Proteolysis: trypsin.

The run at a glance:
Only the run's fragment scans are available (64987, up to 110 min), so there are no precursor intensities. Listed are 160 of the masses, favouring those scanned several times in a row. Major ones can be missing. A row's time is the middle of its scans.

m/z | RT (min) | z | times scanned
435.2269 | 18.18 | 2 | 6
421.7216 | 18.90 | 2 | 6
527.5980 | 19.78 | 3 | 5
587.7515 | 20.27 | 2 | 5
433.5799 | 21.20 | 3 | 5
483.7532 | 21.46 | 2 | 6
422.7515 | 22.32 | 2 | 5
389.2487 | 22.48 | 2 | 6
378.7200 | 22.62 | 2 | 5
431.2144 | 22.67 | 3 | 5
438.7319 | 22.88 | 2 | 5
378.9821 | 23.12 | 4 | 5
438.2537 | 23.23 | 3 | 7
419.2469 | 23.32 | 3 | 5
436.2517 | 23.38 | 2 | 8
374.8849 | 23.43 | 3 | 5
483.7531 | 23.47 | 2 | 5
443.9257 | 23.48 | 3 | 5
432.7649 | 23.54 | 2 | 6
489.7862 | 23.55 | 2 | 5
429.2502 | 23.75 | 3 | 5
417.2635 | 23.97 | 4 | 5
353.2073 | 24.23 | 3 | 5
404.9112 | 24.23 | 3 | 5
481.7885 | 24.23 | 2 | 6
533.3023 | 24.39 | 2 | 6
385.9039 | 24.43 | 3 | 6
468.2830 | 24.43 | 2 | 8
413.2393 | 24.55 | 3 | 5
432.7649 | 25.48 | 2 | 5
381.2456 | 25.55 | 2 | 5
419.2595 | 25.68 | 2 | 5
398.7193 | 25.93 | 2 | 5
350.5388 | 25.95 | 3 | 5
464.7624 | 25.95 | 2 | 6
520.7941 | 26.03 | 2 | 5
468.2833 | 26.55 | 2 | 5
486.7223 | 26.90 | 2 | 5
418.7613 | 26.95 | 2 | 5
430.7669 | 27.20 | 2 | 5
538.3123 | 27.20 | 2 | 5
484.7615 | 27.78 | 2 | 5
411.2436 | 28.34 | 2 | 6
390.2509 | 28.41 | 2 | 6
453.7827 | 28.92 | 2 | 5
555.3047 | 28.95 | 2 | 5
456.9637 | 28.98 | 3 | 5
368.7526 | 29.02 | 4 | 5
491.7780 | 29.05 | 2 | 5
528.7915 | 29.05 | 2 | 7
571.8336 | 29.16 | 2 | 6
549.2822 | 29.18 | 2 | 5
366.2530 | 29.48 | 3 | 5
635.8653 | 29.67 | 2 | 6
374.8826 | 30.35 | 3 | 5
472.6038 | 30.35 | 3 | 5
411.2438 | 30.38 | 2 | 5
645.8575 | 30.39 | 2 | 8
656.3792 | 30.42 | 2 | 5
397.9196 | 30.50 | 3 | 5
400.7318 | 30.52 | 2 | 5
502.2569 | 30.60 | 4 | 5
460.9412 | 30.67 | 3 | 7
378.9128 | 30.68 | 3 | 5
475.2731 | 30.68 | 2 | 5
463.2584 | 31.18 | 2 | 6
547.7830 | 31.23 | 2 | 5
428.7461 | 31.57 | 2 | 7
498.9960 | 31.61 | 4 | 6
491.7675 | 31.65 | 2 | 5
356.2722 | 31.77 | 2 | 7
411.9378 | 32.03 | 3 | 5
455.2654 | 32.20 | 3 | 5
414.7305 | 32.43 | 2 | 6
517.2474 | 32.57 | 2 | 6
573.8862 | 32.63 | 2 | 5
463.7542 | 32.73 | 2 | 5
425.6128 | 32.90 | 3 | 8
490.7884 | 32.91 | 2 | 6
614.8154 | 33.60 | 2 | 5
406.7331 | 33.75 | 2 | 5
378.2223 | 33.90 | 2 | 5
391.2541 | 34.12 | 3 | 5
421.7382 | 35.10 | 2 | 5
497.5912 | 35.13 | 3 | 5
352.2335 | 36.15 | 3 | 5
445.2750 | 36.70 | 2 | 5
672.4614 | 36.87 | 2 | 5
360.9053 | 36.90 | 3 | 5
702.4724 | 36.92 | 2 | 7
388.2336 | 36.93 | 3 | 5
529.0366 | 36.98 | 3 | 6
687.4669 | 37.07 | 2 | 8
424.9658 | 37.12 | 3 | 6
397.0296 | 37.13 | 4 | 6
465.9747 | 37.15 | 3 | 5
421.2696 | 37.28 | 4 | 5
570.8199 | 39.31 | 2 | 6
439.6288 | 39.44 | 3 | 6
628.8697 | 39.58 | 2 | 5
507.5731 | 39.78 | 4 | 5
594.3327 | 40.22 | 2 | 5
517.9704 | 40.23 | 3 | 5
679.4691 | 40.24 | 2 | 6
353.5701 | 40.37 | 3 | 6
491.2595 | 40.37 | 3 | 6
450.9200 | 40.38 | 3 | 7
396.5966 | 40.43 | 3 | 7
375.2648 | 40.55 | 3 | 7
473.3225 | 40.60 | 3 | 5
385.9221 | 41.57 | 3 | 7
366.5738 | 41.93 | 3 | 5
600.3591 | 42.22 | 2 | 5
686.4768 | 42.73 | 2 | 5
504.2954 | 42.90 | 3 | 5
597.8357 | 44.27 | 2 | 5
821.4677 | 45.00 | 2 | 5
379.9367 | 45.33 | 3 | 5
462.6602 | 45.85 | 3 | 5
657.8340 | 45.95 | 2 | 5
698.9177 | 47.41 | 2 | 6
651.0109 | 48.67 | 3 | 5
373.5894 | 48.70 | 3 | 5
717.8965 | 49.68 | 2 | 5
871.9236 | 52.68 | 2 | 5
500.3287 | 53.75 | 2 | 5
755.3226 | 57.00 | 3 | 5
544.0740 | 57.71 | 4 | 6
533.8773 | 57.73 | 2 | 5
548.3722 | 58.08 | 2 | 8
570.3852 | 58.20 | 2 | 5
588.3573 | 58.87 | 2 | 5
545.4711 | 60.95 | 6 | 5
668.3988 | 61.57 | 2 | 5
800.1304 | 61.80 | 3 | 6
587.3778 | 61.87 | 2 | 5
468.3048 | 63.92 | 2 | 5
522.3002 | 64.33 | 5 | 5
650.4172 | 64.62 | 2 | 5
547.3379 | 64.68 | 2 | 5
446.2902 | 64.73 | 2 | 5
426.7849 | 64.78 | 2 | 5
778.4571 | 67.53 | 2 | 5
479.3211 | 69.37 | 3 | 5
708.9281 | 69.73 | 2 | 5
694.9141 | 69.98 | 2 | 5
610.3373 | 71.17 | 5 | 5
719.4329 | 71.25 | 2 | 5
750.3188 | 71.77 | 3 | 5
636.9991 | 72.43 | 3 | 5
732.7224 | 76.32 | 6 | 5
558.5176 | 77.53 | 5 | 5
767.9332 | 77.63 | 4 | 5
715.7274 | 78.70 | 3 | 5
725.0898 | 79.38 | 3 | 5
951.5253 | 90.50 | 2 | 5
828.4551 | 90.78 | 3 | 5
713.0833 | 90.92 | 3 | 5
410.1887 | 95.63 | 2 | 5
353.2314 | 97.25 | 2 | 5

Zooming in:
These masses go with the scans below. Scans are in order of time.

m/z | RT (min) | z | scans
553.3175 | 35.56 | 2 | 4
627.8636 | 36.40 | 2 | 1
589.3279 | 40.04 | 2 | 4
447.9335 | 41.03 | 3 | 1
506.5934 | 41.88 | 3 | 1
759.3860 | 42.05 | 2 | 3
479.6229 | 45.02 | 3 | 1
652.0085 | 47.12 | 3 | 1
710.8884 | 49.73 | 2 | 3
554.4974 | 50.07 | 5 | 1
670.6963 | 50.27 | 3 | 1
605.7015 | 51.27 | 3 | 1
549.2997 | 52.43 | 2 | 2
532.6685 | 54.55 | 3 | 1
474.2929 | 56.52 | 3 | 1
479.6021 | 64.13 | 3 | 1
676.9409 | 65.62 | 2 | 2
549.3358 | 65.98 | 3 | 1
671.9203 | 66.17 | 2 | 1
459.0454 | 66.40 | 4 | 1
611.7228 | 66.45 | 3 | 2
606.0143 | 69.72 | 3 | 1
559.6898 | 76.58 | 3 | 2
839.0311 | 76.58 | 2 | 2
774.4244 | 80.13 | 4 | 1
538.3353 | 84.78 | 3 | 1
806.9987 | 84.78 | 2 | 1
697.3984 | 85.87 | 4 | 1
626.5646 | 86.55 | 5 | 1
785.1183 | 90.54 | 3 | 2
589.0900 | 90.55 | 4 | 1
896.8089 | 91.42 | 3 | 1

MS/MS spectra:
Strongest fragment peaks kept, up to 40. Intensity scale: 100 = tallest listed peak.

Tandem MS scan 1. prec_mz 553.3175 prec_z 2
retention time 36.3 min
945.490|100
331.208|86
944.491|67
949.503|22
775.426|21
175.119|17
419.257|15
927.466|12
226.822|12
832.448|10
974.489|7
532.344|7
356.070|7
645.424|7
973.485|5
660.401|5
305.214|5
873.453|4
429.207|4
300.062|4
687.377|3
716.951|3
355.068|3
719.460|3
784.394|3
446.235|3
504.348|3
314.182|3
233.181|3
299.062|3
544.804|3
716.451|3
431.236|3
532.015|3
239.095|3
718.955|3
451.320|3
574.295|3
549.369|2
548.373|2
Putative IDs:
#1 [TMTpro]-NIQDGVR	secure
Explained peaks: y1 = 175.119 | intact tag = 305.214 | y3-NH3 = 314.182 | y3 = 331.208 | b1 = 419.257 | y4-NH3 = 429.207 | y4 = 446.235 | a2 = 504.348 | b2 = 532.344 | precursor-NH3++ = 544.804 | y5 = 574.295 | b3 = 660.401 | y6 = 687.377 | b4 = 775.426 | b5 = 832.448

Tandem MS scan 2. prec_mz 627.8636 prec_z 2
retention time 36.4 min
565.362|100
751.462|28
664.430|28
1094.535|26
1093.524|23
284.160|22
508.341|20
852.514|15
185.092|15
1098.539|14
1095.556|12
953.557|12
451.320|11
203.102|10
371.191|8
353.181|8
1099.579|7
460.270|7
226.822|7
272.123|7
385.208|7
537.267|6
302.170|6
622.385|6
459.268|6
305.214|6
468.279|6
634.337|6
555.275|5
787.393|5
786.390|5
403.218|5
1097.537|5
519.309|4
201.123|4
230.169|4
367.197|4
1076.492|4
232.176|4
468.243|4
Putative IDs:
#1 TTVTTSVGGK[TMTpro]	secure
Explained peaks: b2-H2O = 185.092 | internal-TV = 201.123 | b2 = 203.102 | b3-H2O = 284.160 | b3 = 302.170 | intact tag = 305.214 | b4-H2O = 385.208 | b4 = 403.218 | y1 = 451.320 | y7-H2O++ = 468.279 | y2 = 508.341 | y3 = 565.362 | y4 = 664.430 | y5 = 751.462 | y6 = 852.514 | y7 = 953.557

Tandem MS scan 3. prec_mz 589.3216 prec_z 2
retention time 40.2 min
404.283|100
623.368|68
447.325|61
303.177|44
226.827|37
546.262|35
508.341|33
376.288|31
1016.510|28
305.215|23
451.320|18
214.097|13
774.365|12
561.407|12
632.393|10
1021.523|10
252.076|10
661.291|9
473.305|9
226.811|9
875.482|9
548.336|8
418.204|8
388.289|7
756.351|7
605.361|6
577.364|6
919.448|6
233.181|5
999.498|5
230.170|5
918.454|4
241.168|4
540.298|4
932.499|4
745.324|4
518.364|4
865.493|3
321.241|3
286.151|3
Putative IDs: unknown
Some peaks fit a peptide that may have been co-isolated: [TMTpro]-VIDGADGAR [z=2] - y3 = 303.177 | y4 = 418.204 | y6 = 546.262 | b3 = 632.393 | y7 = 661.291 | b6 = 875.482 | b7 = 932.499

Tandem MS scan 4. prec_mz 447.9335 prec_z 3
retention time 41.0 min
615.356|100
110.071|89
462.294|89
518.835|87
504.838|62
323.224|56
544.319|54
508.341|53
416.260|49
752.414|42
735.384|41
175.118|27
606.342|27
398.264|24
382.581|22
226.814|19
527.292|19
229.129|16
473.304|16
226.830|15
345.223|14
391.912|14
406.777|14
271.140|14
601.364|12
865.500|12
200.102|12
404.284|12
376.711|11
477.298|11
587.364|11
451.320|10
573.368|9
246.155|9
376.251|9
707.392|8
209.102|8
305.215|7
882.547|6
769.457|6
Putative IDs:
#1 [TMTpro]-ATEEVGK[TMTpro]	probable
Explained peaks: y4+++ = 246.155 | intact tag = 305.215 | b1 = 376.251 | y1 = 451.320 | b2 = 477.298 | y2 = 508.341 | b3 = 606.342 | a4 = 707.392 | b4 = 735.384 | y5 = 865.500

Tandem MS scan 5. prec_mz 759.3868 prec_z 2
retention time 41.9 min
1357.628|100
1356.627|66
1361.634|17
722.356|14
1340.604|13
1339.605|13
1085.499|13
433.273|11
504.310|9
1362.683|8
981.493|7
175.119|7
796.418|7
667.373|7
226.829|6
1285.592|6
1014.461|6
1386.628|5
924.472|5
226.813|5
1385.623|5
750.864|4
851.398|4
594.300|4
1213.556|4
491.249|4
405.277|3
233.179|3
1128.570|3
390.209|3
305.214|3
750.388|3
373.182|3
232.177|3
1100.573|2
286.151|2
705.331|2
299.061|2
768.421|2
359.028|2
Putative IDs:
#1 [TMTpro]-QAYEQGFSQR	secure
Explained peaks: y1 = 175.119 | y2-NH3 = 286.151 | intact tag = 305.214 | y3-NH3 = 373.182 | y3 = 390.209 | a1 = 405.277 | b1 = 433.273 | b2 = 504.310 | y5 = 594.300 | b3 = 667.373 | y6-NH3 = 705.331 | y6 = 722.356 | a4 = 768.421 | b4 = 796.418 | y7 = 851.398 | b5 = 924.472 | b6 = 981.493 | y8 = 1014.461 | y9 = 1085.499 | a7 = 1100.573 | b7 = 1128.570

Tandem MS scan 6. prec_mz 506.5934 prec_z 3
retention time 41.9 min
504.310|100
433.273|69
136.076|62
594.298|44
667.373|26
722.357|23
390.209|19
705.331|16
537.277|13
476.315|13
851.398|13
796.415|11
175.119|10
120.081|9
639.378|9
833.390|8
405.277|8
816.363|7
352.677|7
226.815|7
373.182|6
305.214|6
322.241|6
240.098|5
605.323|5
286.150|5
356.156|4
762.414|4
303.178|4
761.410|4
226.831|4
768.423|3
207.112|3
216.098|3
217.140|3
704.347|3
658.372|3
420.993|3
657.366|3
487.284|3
Same neutral mass as scan 5, in a different charge state and at about the same time. Shared peaks include scan 5's b2, b3, b4, y1, y3, y5, y6 and y7.
Putative IDs:
#1 [TMTpro]-QAYEQGFSQR	secure
Explained peaks: imm. F = 120.081 | imm. Y = 136.076 | y1 = 175.119 | internal-SQ = 216.098 | y2-NH3 = 286.150 | y2 = 303.178 | intact tag = 305.214 | y6-H2O++ = 352.677 | y3-NH3 = 373.182 | y3 = 390.209 | a1 = 405.277 | b1 = 433.273 | a2 = 476.315 | b2-NH3 = 487.284 | b2 = 504.310 | y4 = 537.277 | y5 = 594.298 | a3 = 639.378 | b3 = 667.373 | y6-H2O = 704.347 | y6-NH3 = 705.331 | y6 = 722.357 | a4 = 768.423 | b4 = 796.415 | y7-H2O = 833.390 | y7 = 851.398

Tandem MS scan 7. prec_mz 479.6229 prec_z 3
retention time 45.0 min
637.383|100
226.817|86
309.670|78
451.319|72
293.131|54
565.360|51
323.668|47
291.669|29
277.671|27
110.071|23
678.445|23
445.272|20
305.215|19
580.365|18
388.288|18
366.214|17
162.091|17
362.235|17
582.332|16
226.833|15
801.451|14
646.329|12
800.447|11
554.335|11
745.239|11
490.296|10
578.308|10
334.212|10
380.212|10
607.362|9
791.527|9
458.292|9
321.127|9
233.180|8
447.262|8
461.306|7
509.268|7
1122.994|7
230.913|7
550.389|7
Putative IDs:
#1 [TMTpro]-M[Oxidation]GHLLNK[TMTpro]	secure
Explained peaks: imm. H = 110.071 | intact tag = 305.215 | b3++ = 323.668 | b4++ = 380.212 | b2-CH4SO = 445.272 | y1 = 451.319 | precursor-CH4SO+++ = 458.292 | b2 = 509.268 | y2 = 565.360 | b3-CH4SO = 582.332 | b3 = 646.329 | y3 = 678.445 | y4 = 791.527

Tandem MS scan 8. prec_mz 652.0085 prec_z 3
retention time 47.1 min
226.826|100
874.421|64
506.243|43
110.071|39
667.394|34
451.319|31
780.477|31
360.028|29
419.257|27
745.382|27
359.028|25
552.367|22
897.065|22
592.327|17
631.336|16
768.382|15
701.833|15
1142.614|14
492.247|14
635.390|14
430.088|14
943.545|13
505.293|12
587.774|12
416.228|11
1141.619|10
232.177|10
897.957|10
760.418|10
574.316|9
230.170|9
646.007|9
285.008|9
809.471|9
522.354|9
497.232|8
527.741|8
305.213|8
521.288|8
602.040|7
Putative IDs:
#1 [TMTpro]-NPN[Deamidated]NEHYLDTK[TMTpro]	probable
Explained peaks: imm. H = 110.071 | intact tag = 305.213 | b1 = 419.257 | y1 = 451.319 | b6++ = 506.243 | y2 = 552.367 | b7++ = 587.774 | b3 = 631.336 | precursor-H2O+++ = 646.007 | y3 = 667.394 | b9++ = 701.833 | b4 = 745.382 | y10++ = 768.382 | y4 = 780.477 | b5 = 874.421 | y5 = 943.545

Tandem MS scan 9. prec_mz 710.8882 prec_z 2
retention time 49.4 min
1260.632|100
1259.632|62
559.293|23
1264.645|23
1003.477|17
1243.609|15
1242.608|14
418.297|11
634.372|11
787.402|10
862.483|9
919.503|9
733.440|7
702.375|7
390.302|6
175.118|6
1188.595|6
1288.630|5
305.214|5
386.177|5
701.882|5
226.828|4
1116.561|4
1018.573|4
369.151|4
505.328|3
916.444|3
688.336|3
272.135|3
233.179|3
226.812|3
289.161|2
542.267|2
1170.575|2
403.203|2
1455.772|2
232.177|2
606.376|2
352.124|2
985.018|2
Putative IDs:
#1 [TMTpro]-LSEVEGVNNR	secure
Explained peaks: y1 = 175.118 | y2-NH3 = 272.135 | y2 = 289.161 | intact tag = 305.214 | y3-NH3 = 386.177 | a1 = 390.302 | y3 = 403.203 | b1 = 418.297 | b2 = 505.328 | y5-NH3 = 542.267 | y5 = 559.293 | a3 = 606.376 | b3 = 634.372 | y6 = 688.336 | precursor-H2O++ = 701.882 | precursor-NH3++ = 702.375 | b4 = 733.440 | y7 = 787.402 | b5 = 862.483 | y8 = 916.444 | b6 = 919.503 | y9 = 1003.477 | b7 = 1018.573

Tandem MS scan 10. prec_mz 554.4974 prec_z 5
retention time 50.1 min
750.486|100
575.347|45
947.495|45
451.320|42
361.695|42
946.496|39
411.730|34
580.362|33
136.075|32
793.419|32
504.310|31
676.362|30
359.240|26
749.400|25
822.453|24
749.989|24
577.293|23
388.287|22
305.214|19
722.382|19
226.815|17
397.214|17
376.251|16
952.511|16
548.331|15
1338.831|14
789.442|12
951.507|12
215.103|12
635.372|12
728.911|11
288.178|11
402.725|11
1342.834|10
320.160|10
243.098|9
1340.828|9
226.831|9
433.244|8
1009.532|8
Putative IDs:
#1 [TMTpro]-AQAM[Oxidation]AYDQIDK[TMTpro]SP[Oxidation]EEK[TMTpro]	favoured
Explained peaks: imm. Y = 136.075 | intact tag = 305.214 | b1 = 376.251 | y4-H2O++ = 402.725 | y4++ = 411.730 | y1 = 451.320 | b2 = 504.310 | b3 = 575.347 | y2 = 580.362 | internal-DK[TMTpro]S = 635.372 | b4 = 722.382 | y7++ = 728.911 | b5 = 793.419 | y4 = 822.453

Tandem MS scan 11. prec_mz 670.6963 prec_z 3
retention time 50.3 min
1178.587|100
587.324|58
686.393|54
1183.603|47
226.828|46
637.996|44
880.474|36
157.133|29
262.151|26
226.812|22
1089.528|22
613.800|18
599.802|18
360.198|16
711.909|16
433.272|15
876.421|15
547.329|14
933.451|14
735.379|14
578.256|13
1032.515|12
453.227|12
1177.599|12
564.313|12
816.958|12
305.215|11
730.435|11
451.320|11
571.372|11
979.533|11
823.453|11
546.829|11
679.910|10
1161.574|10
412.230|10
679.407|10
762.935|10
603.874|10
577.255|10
Putative IDs: unknown

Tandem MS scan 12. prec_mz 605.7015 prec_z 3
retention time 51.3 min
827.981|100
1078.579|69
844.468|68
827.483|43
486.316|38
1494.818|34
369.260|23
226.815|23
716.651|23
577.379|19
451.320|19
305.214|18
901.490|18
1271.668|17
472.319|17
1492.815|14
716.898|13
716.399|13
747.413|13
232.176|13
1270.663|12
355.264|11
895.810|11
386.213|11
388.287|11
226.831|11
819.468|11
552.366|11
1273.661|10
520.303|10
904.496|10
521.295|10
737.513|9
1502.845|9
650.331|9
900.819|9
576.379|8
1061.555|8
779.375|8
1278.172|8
Putative IDs:
#1 [TMTpro]-K[TMTpro]PHPGMLLSAR	favoured
#2 [TMTpro]-K[TMTpro]PHPGMLISAR	outside chance
Mass alone cannot separate the I and L versions.
Explained peaks (best match): intact tag = 305.214 | b1++ = 369.260 | b3++ = 486.316 | b1 = 737.513 | y7 = 747.413 | y8 = 844.468 | y10-NH3 = 1061.555 | y10 = 1078.579

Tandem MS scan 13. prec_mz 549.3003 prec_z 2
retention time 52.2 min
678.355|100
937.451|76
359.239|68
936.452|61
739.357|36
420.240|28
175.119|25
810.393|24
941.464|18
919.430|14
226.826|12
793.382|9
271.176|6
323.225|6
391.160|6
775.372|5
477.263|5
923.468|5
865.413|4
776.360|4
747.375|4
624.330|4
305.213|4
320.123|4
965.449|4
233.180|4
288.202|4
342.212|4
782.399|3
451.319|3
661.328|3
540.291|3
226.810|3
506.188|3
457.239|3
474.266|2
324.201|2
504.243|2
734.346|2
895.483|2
Putative IDs:
#1 [TMTpro]-STMDALR	uncertain
Explained peaks: y1 = 175.119 | y2-NH3 = 271.176 | y2 = 288.202 | intact tag = 305.213 | y3-NH3 = 342.212 | y3 = 359.239 | y4-NH3 = 457.239 | y4 = 474.266 | precursor-H2O++ = 540.291 | b3 = 624.330 | b4 = 739.357 | a5 = 782.399 | b5 = 810.393 | a6 = 895.483 | b6 = 923.468

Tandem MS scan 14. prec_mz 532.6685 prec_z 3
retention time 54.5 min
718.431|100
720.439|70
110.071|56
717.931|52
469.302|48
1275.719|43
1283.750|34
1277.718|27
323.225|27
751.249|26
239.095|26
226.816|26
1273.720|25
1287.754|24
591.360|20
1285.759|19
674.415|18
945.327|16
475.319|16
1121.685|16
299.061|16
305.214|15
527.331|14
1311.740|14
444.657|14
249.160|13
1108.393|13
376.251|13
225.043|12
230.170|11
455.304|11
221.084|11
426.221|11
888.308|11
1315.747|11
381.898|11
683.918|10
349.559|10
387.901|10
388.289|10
Putative IDs:
#1 [TMTpro]-AVAQMALK[TMTpro]R	probable
Explained peaks: intact tag = 305.214 | b1 = 376.251 | b2 = 475.319 | b4 = 674.415 | y7 = 1121.685

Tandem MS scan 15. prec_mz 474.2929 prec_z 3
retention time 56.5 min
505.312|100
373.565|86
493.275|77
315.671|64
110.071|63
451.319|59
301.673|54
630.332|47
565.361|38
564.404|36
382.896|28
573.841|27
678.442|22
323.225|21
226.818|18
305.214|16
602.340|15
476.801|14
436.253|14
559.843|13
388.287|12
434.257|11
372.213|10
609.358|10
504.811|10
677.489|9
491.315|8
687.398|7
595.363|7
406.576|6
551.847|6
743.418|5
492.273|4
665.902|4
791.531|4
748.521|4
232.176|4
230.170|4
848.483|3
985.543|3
Against scan 7, this peptide measures about 15.99 Da lighter. Recurring here: scan 7's y1, y2, y3 and y4. Shifted by that mass, divided by the ion's charge: scan 7's b2 to 493.275, b3 to 630.332, b3++ to 315.671, b4++ to 372.213.
Putative IDs:
#1 [TMTpro]-MGHLLNK[TMTpro]	secure
Explained peaks: imm. H = 110.071 | intact tag = 305.214 | b3++ = 315.671 | b4++ = 372.213 | b1 = 436.253 | y1 = 451.319 | b2 = 493.275 | y2 = 565.361 | a3 = 602.340 | b3 = 630.332 | y3 = 678.442 | b4 = 743.418 | y4 = 791.531

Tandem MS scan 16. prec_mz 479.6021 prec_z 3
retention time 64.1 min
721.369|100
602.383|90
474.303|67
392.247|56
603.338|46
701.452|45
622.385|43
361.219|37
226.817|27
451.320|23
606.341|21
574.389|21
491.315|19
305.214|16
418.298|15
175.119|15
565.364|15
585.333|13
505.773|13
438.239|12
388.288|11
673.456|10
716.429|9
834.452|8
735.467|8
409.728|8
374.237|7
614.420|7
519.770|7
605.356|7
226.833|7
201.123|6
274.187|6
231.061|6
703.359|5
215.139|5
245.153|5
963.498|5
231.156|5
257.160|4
Putative IDs:
#1 [TMTpro]-SVDDLELSVR	secure
Explained peaks: y1 = 175.119 | internal-LS = 201.123 | internal-DD = 231.061 | y2-NH3 = 257.160 | y2 = 274.187 | intact tag = 305.214 | y3 = 361.219 | b1 = 392.247 | y4 = 474.303 | b2 = 491.315 | y5-H2O = 585.333 | b3 = 606.341 | b4-H2O = 703.359 | y6 = 716.429 | b4 = 721.369 | b5 = 834.452 | b6 = 963.498

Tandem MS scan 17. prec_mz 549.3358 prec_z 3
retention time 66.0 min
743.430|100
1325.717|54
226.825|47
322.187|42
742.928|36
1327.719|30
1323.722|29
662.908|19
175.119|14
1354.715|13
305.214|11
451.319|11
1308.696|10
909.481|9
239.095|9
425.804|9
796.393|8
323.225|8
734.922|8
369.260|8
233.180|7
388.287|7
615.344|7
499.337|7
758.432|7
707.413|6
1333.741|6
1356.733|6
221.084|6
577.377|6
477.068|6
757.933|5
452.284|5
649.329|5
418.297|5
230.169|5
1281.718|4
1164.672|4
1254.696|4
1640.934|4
Putative IDs:
#1 [TMTpro]-K[TMTpro]IFTPEFR	secure
Explained peaks: y1 = 175.119 | intact tag = 305.214 | y2 = 322.187 | b1++ = 369.260 | b2++ = 425.804 | b3++ = 499.337 | y5 = 649.329 | b6++ = 662.908 | y6 = 796.393 | y7 = 909.481

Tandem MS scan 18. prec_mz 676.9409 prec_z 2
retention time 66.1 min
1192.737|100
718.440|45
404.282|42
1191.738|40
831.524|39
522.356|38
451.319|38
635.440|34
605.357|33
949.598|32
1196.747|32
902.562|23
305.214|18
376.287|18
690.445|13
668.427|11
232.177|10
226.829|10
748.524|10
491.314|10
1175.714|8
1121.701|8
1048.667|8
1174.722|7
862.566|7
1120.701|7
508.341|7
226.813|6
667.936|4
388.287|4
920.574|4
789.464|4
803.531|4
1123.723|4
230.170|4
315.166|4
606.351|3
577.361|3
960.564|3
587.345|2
Putative IDs:
#1 [TMTpro]-VSNILAK[TMTpro]	secure
Explained peaks: intact tag = 305.214 | internal-SNI = 315.166 | a1 = 376.287 | b1 = 404.282 | y1 = 451.319 | b2 = 491.314 | y2 = 522.356 | a3 = 577.361 | b3-H2O = 587.345 | b3 = 605.357 | y3 = 635.440 | precursor-H2O++ = 667.936 | precursor-NH3++ = 668.427 | a4 = 690.445 | b4 = 718.440 | y4 = 748.524 | a5 = 803.531 | b5 = 831.524 | y5 = 862.566 | b6 = 902.562 | y6 = 949.598

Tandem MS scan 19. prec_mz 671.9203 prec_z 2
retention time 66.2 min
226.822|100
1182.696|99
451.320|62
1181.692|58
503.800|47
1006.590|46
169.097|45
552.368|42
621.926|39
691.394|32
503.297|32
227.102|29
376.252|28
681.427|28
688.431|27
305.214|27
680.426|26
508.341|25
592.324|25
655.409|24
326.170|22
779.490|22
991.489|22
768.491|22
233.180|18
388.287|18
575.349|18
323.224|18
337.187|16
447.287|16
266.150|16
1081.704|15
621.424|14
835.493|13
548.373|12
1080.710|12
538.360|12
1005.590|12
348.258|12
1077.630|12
Putative IDs:
#1 [TMTpro]-AAQLFGK[TMTpro]	probable
#2 [TMTpro]-AAQLGFK[TMTpro]	outside chance
Different peptides fit this precursor.
Explained peaks (best match): intact tag = 305.214 | a1 = 348.258 | b1 = 376.252 | b2 = 447.287 | y1 = 451.320 | y2 = 508.341 | b3 = 575.349 | y3 = 655.409 | b4 = 688.431 | y4 = 768.491 | b5 = 835.493

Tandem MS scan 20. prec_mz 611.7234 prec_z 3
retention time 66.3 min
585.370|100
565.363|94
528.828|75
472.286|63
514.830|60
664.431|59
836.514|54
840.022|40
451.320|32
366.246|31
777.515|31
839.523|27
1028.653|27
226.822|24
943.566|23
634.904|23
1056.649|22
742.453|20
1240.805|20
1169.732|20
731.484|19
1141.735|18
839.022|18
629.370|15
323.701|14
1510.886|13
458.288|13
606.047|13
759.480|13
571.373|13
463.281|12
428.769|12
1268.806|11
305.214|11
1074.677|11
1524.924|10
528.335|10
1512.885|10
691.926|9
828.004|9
Putative IDs:
#1 [TMTpro]-RANIPSILVNK[TMTpro]	favoured
#2 [TMTpro]-RANIPSIIVNK[TMTpro]	outside chance
Mass alone cannot separate the I and L versions.
Explained peaks (best match): intact tag = 305.214 | b3++ = 323.701 | b5++ = 428.769 | y1 = 451.320 | y10+++ = 458.288 | b6-H2O++ = 463.281 | b6++ = 472.286 | b7++ = 528.828 | y2 = 565.363 | b8++ = 585.370 | precursor-NH3+++ = 606.047 | b3-NH3 = 629.370 | b9++ = 634.904 | y3 = 664.431 | b10++ = 691.926 | a4 = 731.484 | b4-NH3 = 742.453 | b4 = 759.480 | y4 = 777.515 | b6 = 943.566 | a7 = 1028.653 | b7 = 1056.649 | y7 = 1074.677 | a8 = 1141.735 | b8 = 1169.732 | a9 = 1240.805 | b9 = 1268.806

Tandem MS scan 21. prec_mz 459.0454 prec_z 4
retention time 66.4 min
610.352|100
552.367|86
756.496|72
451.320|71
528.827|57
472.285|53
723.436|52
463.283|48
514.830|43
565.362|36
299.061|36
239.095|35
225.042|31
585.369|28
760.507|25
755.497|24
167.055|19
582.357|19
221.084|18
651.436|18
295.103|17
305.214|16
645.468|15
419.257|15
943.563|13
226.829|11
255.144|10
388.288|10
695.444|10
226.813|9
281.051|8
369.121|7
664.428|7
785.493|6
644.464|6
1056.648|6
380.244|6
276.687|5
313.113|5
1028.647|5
Putative IDs:
#1 [TMTpro]-RANIPSILVNK[TMTpro]	favoured
#2 [TMTpro]-RANIPSIIVNK[TMTpro]	outside chance
Mass alone cannot separate the I and L versions.
Explained peaks (best match): intact tag = 305.214 | b4++ = 380.244 | y1 = 451.320 | b6-H2O++ = 463.283 | b6++ = 472.285 | b7++ = 528.827 | y2 = 565.362 | b8++ = 585.369 | y3 = 664.428 | b6 = 943.563 | a7 = 1028.647 | b7 = 1056.648

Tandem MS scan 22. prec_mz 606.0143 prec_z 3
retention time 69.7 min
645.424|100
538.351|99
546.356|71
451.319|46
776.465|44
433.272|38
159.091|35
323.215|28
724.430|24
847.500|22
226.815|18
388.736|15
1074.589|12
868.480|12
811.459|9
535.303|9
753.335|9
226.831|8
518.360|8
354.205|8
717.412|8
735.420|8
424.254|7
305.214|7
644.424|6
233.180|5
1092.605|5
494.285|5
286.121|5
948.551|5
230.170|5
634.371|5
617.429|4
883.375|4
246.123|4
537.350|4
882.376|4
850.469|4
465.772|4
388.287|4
Putative IDs:
#1 [TMTpro]-QIVMATGSWSK[TMTpro]	favoured
#2 [TMTpro]-QLVMATGSWSK[TMTpro]	outside chance
Mass alone cannot separate the I and L versions.
Explained peaks (best match): imm. W = 159.091 | intact tag = 305.214 | y3-NH3++ = 354.205 | b1 = 433.272 | y1 = 451.319 | a2 = 518.360 | y2 = 538.351 | b2 = 546.356 | a3 = 617.429 | b3 = 645.424 | y3 = 724.430 | b4 = 776.465 | y4 = 811.459 | b5 = 847.500 | y5-H2O = 850.469 | y5 = 868.480 | b6 = 948.551 | b8-H2O = 1074.589 | b8 = 1092.605
Likely interfering peptide: [TMTpro]-TEVTVVEGMQFDR [z=3] - b2 = 535.303 | b3 = 634.371 | b4 = 735.420 | y6 = 753.335 | y7 = 882.376

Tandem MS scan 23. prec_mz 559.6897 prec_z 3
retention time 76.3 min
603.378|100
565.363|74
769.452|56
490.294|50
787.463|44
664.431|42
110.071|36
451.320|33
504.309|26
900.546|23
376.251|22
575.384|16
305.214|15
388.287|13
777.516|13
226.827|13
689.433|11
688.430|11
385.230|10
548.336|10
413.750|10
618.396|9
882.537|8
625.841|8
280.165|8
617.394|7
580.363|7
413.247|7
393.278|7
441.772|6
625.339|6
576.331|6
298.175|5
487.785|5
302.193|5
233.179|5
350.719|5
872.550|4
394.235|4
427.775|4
Putative IDs:
#1 [TMTpro]-ANIPSILVNK[TMTpro]	favoured
#2 [TMTpro]-ANIPSIIVNK[TMTpro]	outside chance
Mass alone cannot separate the I and L versions.
Explained peaks (best match): internal-IPS-H2O = 280.165 | internal-IPS = 298.175 | intact tag = 305.214 | b1 = 376.251 | y1 = 451.320 | b2 = 490.294 | y2-NH3 = 548.336 | y2 = 565.363 | a3 = 575.384 | b3 = 603.378 | y3 = 664.431 | b5-H2O = 769.452 | y4 = 777.516 | b5 = 787.463 | a6 = 872.550 | b6-H2O = 882.537 | b6 = 900.546

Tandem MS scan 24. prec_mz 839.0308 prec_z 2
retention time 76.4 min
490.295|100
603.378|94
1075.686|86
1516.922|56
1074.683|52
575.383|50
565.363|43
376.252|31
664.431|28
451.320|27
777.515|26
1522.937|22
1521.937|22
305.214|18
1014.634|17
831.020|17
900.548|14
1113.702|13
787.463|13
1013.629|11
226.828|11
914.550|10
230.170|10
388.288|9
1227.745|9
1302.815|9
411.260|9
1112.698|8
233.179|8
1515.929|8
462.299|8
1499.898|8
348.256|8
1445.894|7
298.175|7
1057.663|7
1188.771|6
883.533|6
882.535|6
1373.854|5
Putative IDs:
#1 [TMTpro]-ANIPSILVNK[TMTpro]	favoured
#2 [TMTpro]-ANIPSIIVNK[TMTpro]	outside chance
Mass alone cannot separate the I and L versions.
Explained peaks (best match): internal-IPS = 298.175 | intact tag = 305.214 | a1 = 348.256 | b1 = 376.252 | internal-IPSI = 411.260 | y1 = 451.320 | a2 = 462.299 | b2 = 490.295 | y2 = 565.363 | a3 = 575.383 | b3 = 603.378 | y3 = 664.431 | y4 = 777.515 | b5 = 787.463 | b6-H2O = 882.535 | b6-H2O M+1 = 883.533 | b6 = 900.548 | b7 = 1013.629 | y7-NH3 = 1057.663 | y7 = 1074.683 | b8 = 1112.698

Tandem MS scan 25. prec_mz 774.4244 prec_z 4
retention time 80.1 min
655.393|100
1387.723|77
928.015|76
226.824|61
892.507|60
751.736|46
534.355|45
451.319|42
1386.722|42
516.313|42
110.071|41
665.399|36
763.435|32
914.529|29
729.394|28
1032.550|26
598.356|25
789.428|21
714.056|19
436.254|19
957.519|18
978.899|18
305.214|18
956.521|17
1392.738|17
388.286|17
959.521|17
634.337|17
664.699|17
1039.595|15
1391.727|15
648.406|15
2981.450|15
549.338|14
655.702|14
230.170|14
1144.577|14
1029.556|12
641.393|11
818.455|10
Putative IDs:
#1 [TMTpro]-MLVDNK[TMTpro]PFTEAHFNLMM[Oxidation]K[TMTpro]	probable
Explained peaks: imm. H = 110.071 | intact tag = 305.214 | b1 = 436.254 | y1 = 451.319 | y2-CH4SO = 534.355 | b2 = 549.338 | y2 = 598.356 | b3 = 648.406 | b6++ = 655.393 | b12+++ = 664.699 | y3-CH4SO = 665.399 | y3 = 729.394 | b14+++ = 751.736 | b4 = 763.435 | b15+++ = 789.428 | b11++ = 928.015 | y5 = 956.521 | y5 M+1 = 957.519 | y6-CH4SO = 1039.595
Likely interfering peptide: [TMTpro]-VDDLAVDLVER [z=2] - y4 = 516.313 | b3 = 634.337 | b5 = 818.455 | y8 = 914.529 | y9 = 1029.556 | b7 = 1032.550 | y10 = 1144.577

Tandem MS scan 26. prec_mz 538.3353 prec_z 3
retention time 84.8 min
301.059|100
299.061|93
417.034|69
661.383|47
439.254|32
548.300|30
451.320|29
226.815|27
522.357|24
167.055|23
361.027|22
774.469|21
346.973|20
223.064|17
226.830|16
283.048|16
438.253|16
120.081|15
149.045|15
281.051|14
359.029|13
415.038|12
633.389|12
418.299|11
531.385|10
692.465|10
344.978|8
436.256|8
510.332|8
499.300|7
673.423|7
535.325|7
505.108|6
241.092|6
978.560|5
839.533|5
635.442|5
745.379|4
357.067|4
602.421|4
Putative IDs:
#1 [TMTpro]-ENILFGLAK[TMTpro]	secure
Explained peaks: imm. F = 120.081 | y1 = 451.320 | y2 = 522.357 | b2 = 548.300 | a3 = 633.389 | y3 = 635.442 | b3 = 661.383 | y4 = 692.465 | b4 = 774.469 | y5 = 839.533 | b6 = 978.560

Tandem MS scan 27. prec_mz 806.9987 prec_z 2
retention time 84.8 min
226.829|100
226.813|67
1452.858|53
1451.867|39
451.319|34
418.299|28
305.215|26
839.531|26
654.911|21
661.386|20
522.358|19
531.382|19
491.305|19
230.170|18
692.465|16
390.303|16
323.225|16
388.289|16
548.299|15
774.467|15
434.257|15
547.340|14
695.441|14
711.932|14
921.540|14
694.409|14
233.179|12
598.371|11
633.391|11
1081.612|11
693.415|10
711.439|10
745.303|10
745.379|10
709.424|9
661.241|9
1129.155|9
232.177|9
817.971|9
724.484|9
Same neutral mass as scan 26, in a different charge state and at about the same time. Shared peaks include scan 26's b2, b3, b4, y1, y2, y4 and y5.
Putative IDs:
#1 [TMTpro]-ENILFGLAK[TMTpro]	secure
Explained peaks: intact tag = 305.215 | b1 = 434.257 | y1 = 451.319 | y2 = 522.358 | b2 = 548.299 | a3 = 633.391 | b3 = 661.386 | y4 = 692.465 | b4 = 774.467 | y5 = 839.531 | b5 = 921.540

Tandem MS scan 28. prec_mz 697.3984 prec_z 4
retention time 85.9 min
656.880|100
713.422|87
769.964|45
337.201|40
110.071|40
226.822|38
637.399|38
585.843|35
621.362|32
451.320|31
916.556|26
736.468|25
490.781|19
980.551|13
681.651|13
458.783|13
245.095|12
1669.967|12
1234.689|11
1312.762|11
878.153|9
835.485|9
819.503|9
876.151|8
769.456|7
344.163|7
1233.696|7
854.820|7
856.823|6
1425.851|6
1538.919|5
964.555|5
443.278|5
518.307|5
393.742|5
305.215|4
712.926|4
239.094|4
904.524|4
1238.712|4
Putative IDs:
#1 [TMTpro]-RPDIVGLDAAILMHPM[Oxidation]VWK[TMTpro]	secure
Explained peaks: imm. H = 110.071 | internal-PM[Oxidation] = 245.095 | intact tag = 305.215 | b3++ = 337.201 | internal-PM[Oxidation]V = 344.163 | b4++ = 393.742 | b5++ = 443.278 | y1 = 451.320 | y5-CH4SO++ = 458.783 | y5++ = 490.781 | b8++ = 585.843 | b9++ = 621.362 | y2 = 637.399 | b10++ = 656.880 | b11++ = 713.422 | y3 = 736.468 | b4-NH3 = 769.456 | b12++ = 769.964 | y4-CH4SO = 819.503 | b13++ = 835.485 | y5-CH4SO = 916.556 | y5 = 980.551 | b10 = 1312.762 | b11 = 1425.851 | b12 = 1538.919 | b13 = 1669.967

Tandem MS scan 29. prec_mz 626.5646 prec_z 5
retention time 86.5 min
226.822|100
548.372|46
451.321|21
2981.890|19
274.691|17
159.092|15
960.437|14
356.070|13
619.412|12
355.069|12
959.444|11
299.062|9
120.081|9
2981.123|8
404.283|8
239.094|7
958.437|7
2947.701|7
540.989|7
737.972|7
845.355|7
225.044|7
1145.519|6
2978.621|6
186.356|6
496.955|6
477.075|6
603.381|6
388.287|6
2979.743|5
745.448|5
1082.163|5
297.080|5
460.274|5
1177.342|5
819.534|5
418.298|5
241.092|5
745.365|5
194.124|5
Putative IDs: unidentified

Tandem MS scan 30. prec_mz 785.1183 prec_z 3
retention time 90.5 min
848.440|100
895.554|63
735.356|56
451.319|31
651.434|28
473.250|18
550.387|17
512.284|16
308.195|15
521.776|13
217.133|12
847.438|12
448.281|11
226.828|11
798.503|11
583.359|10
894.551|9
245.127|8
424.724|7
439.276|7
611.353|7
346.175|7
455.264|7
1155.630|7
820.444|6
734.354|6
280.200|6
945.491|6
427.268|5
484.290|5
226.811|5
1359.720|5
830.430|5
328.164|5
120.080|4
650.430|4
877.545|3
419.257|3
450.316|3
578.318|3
Putative IDs:
#1 [TMTpro]-NNSDLPPLFGVPFTVK[TMTpro]	secure
Explained peaks: imm. F = 120.080 | internal-PF-CO = 217.133 | internal-PF = 245.127 | internal-LPP = 308.195 | internal-PFT-H2O = 328.164 | internal-PFT = 346.175 | b1 = 419.257 | y5-H2O++ = 439.276 | y5++ = 448.281 | y1 = 451.319 | internal-PPLF = 455.264 | internal-PPLFG = 512.284 | y2 = 550.387 | internal-PPLFGV = 611.353 | y3 = 651.434 | b4 = 735.356 | y4 = 798.503 | a5 = 820.444 | b5-H2O = 830.430 | b5 = 848.440 | y5-H2O = 877.545 | y5 = 895.554 | b6 = 945.491 | b8 = 1155.630 | b10 = 1359.720

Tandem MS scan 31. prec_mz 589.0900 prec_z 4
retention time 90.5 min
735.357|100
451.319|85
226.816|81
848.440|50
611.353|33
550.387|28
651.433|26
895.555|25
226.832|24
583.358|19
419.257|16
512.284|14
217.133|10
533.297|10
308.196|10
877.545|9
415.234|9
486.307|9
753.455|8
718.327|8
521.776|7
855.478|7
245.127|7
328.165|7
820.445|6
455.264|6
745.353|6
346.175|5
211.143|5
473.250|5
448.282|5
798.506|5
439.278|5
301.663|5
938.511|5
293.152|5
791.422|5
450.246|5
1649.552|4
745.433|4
The same neutral mass as scan 30, at another charge and at about the same time. Shared peaks include that scan's b4, b5, y1, y2, y3, y4, y5 and y5++.
Putative IDs:
#1 [TMTpro]-NNSDLPPLFGVPFTVK[TMTpro]	secure
Explained peaks: internal-LP = 211.143 | internal-PF-CO = 217.133 | internal-PF = 245.127 | internal-LPP = 308.196 | internal-PFT-H2O = 328.165 | internal-PFT = 346.175 | internal-PLFG = 415.234 | b1 = 419.257 | y5-H2O++ = 439.278 | y5++ = 448.282 | y1 = 451.319 | internal-PPLF = 455.264 | internal-PPLFG = 512.284 | b2 = 533.297 | y2 = 550.387 | internal-PPLFGV = 611.353 | y3 = 651.433 | b4-NH3 = 718.327 | b4 = 735.357 | y11++ = 753.455 | y4 = 798.506 | a5 = 820.445 | b5 = 848.440 | y5-H2O = 877.545 | y5 = 895.555

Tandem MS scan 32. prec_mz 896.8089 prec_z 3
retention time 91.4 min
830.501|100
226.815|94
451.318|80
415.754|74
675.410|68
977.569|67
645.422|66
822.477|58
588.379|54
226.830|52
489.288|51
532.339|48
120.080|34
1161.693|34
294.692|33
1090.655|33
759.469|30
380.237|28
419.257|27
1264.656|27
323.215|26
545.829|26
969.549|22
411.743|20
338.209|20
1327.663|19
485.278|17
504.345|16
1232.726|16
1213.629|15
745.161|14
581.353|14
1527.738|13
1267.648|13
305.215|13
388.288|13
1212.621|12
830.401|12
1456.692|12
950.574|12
Putative IDs:
#1 [TMTpro]-NLINAFLAAEDDQFFSHK[TMTpro]	probable
Explained peaks: imm. F = 120.080 | y2++ = 294.692 | intact tag = 305.215 | y3++ = 338.209 | y4++ = 411.743 | b1 = 419.257 | y1 = 451.318 | y5++ = 485.278 | a2 = 504.345 | b2 = 532.339 | y2 = 588.379 | b3 = 645.422 | y3 = 675.410 | b4 = 759.469 | y4 = 822.477 | b5 = 830.501 | y5 = 969.549 | b6 = 977.569 | b7 = 1090.655 | b8 = 1161.693 | y7 = 1212.621 | y7 M+1 = 1213.629 | b9 = 1232.726 | y8 = 1327.663 | y9 = 1456.692 | y10 = 1527.738

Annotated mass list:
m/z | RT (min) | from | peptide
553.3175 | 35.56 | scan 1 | [TMTpro]-NIQDGVR
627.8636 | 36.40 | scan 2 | TTVTTSVGGK[TMTpro]
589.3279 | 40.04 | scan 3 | unknown
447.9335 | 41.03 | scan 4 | [TMTpro]-ATEEVGK[TMTpro]
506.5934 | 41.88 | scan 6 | [TMTpro]-QAYEQGFSQR
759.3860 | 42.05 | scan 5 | [TMTpro]-QAYEQGFSQR
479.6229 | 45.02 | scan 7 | [TMTpro]-M[Oxidation]GHLLNK[TMTpro]
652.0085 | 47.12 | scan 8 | [TMTpro]-NPN[Deamidated]NEHYLDTK[TMTpro]
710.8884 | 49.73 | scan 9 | [TMTpro]-LSEVEGVNNR
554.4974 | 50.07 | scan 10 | [TMTpro]-AQAM[Oxidation]AYDQIDK[TMTpro]SP[Oxidation]EEK[TMTpro] (uncertain)
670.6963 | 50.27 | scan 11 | unknown
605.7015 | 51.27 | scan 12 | [TMTpro]-K[TMTpro]PHPGMLLSAR (I or L uncertain)
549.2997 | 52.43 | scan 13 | [TMTpro]-STMDALR (uncertain)
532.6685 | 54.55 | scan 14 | [TMTpro]-AVAQMALK[TMTpro]R
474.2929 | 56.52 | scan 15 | [TMTpro]-MGHLLNK[TMTpro]
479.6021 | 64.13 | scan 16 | [TMTpro]-SVDDLELSVR
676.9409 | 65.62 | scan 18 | [TMTpro]-VSNILAK[TMTpro]
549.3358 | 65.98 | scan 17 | [TMTpro]-K[TMTpro]IFTPEFR
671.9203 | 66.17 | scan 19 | [TMTpro]-AAQLFGK[TMTpro]
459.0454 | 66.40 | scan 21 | [TMTpro]-RANIPSILVNK[TMTpro] (I or L uncertain)
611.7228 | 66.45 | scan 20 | [TMTpro]-RANIPSILVNK[TMTpro] (I or L uncertain)
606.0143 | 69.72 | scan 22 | [TMTpro]-QIVMATGSWSK[TMTpro] (I or L uncertain)
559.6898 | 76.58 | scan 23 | [TMTpro]-ANIPSILVNK[TMTpro] (I or L uncertain)
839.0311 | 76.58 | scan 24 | [TMTpro]-ANIPSILVNK[TMTpro] (I or L uncertain)
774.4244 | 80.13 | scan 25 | [TMTpro]-MLVDNK[TMTpro]PFTEAHFNLMM[Oxidation]K[TMTpro]
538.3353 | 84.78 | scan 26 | [TMTpro]-ENILFGLAK[TMTpro]
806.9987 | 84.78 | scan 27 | [TMTpro]-ENILFGLAK[TMTpro]
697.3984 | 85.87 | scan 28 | [TMTpro]-RPDIVGLDAAILMHPM[Oxidation]VWK[TMTpro]
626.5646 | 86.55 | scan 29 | unknown
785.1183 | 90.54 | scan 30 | [TMTpro]-NNSDLPPLFGVPFTVK[TMTpro]
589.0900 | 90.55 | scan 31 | [TMTpro]-NNSDLPPLFGVPFTVK[TMTpro]
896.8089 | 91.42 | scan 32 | [TMTpro]-NLINAFLAAEDDQFFSHK[TMTpro]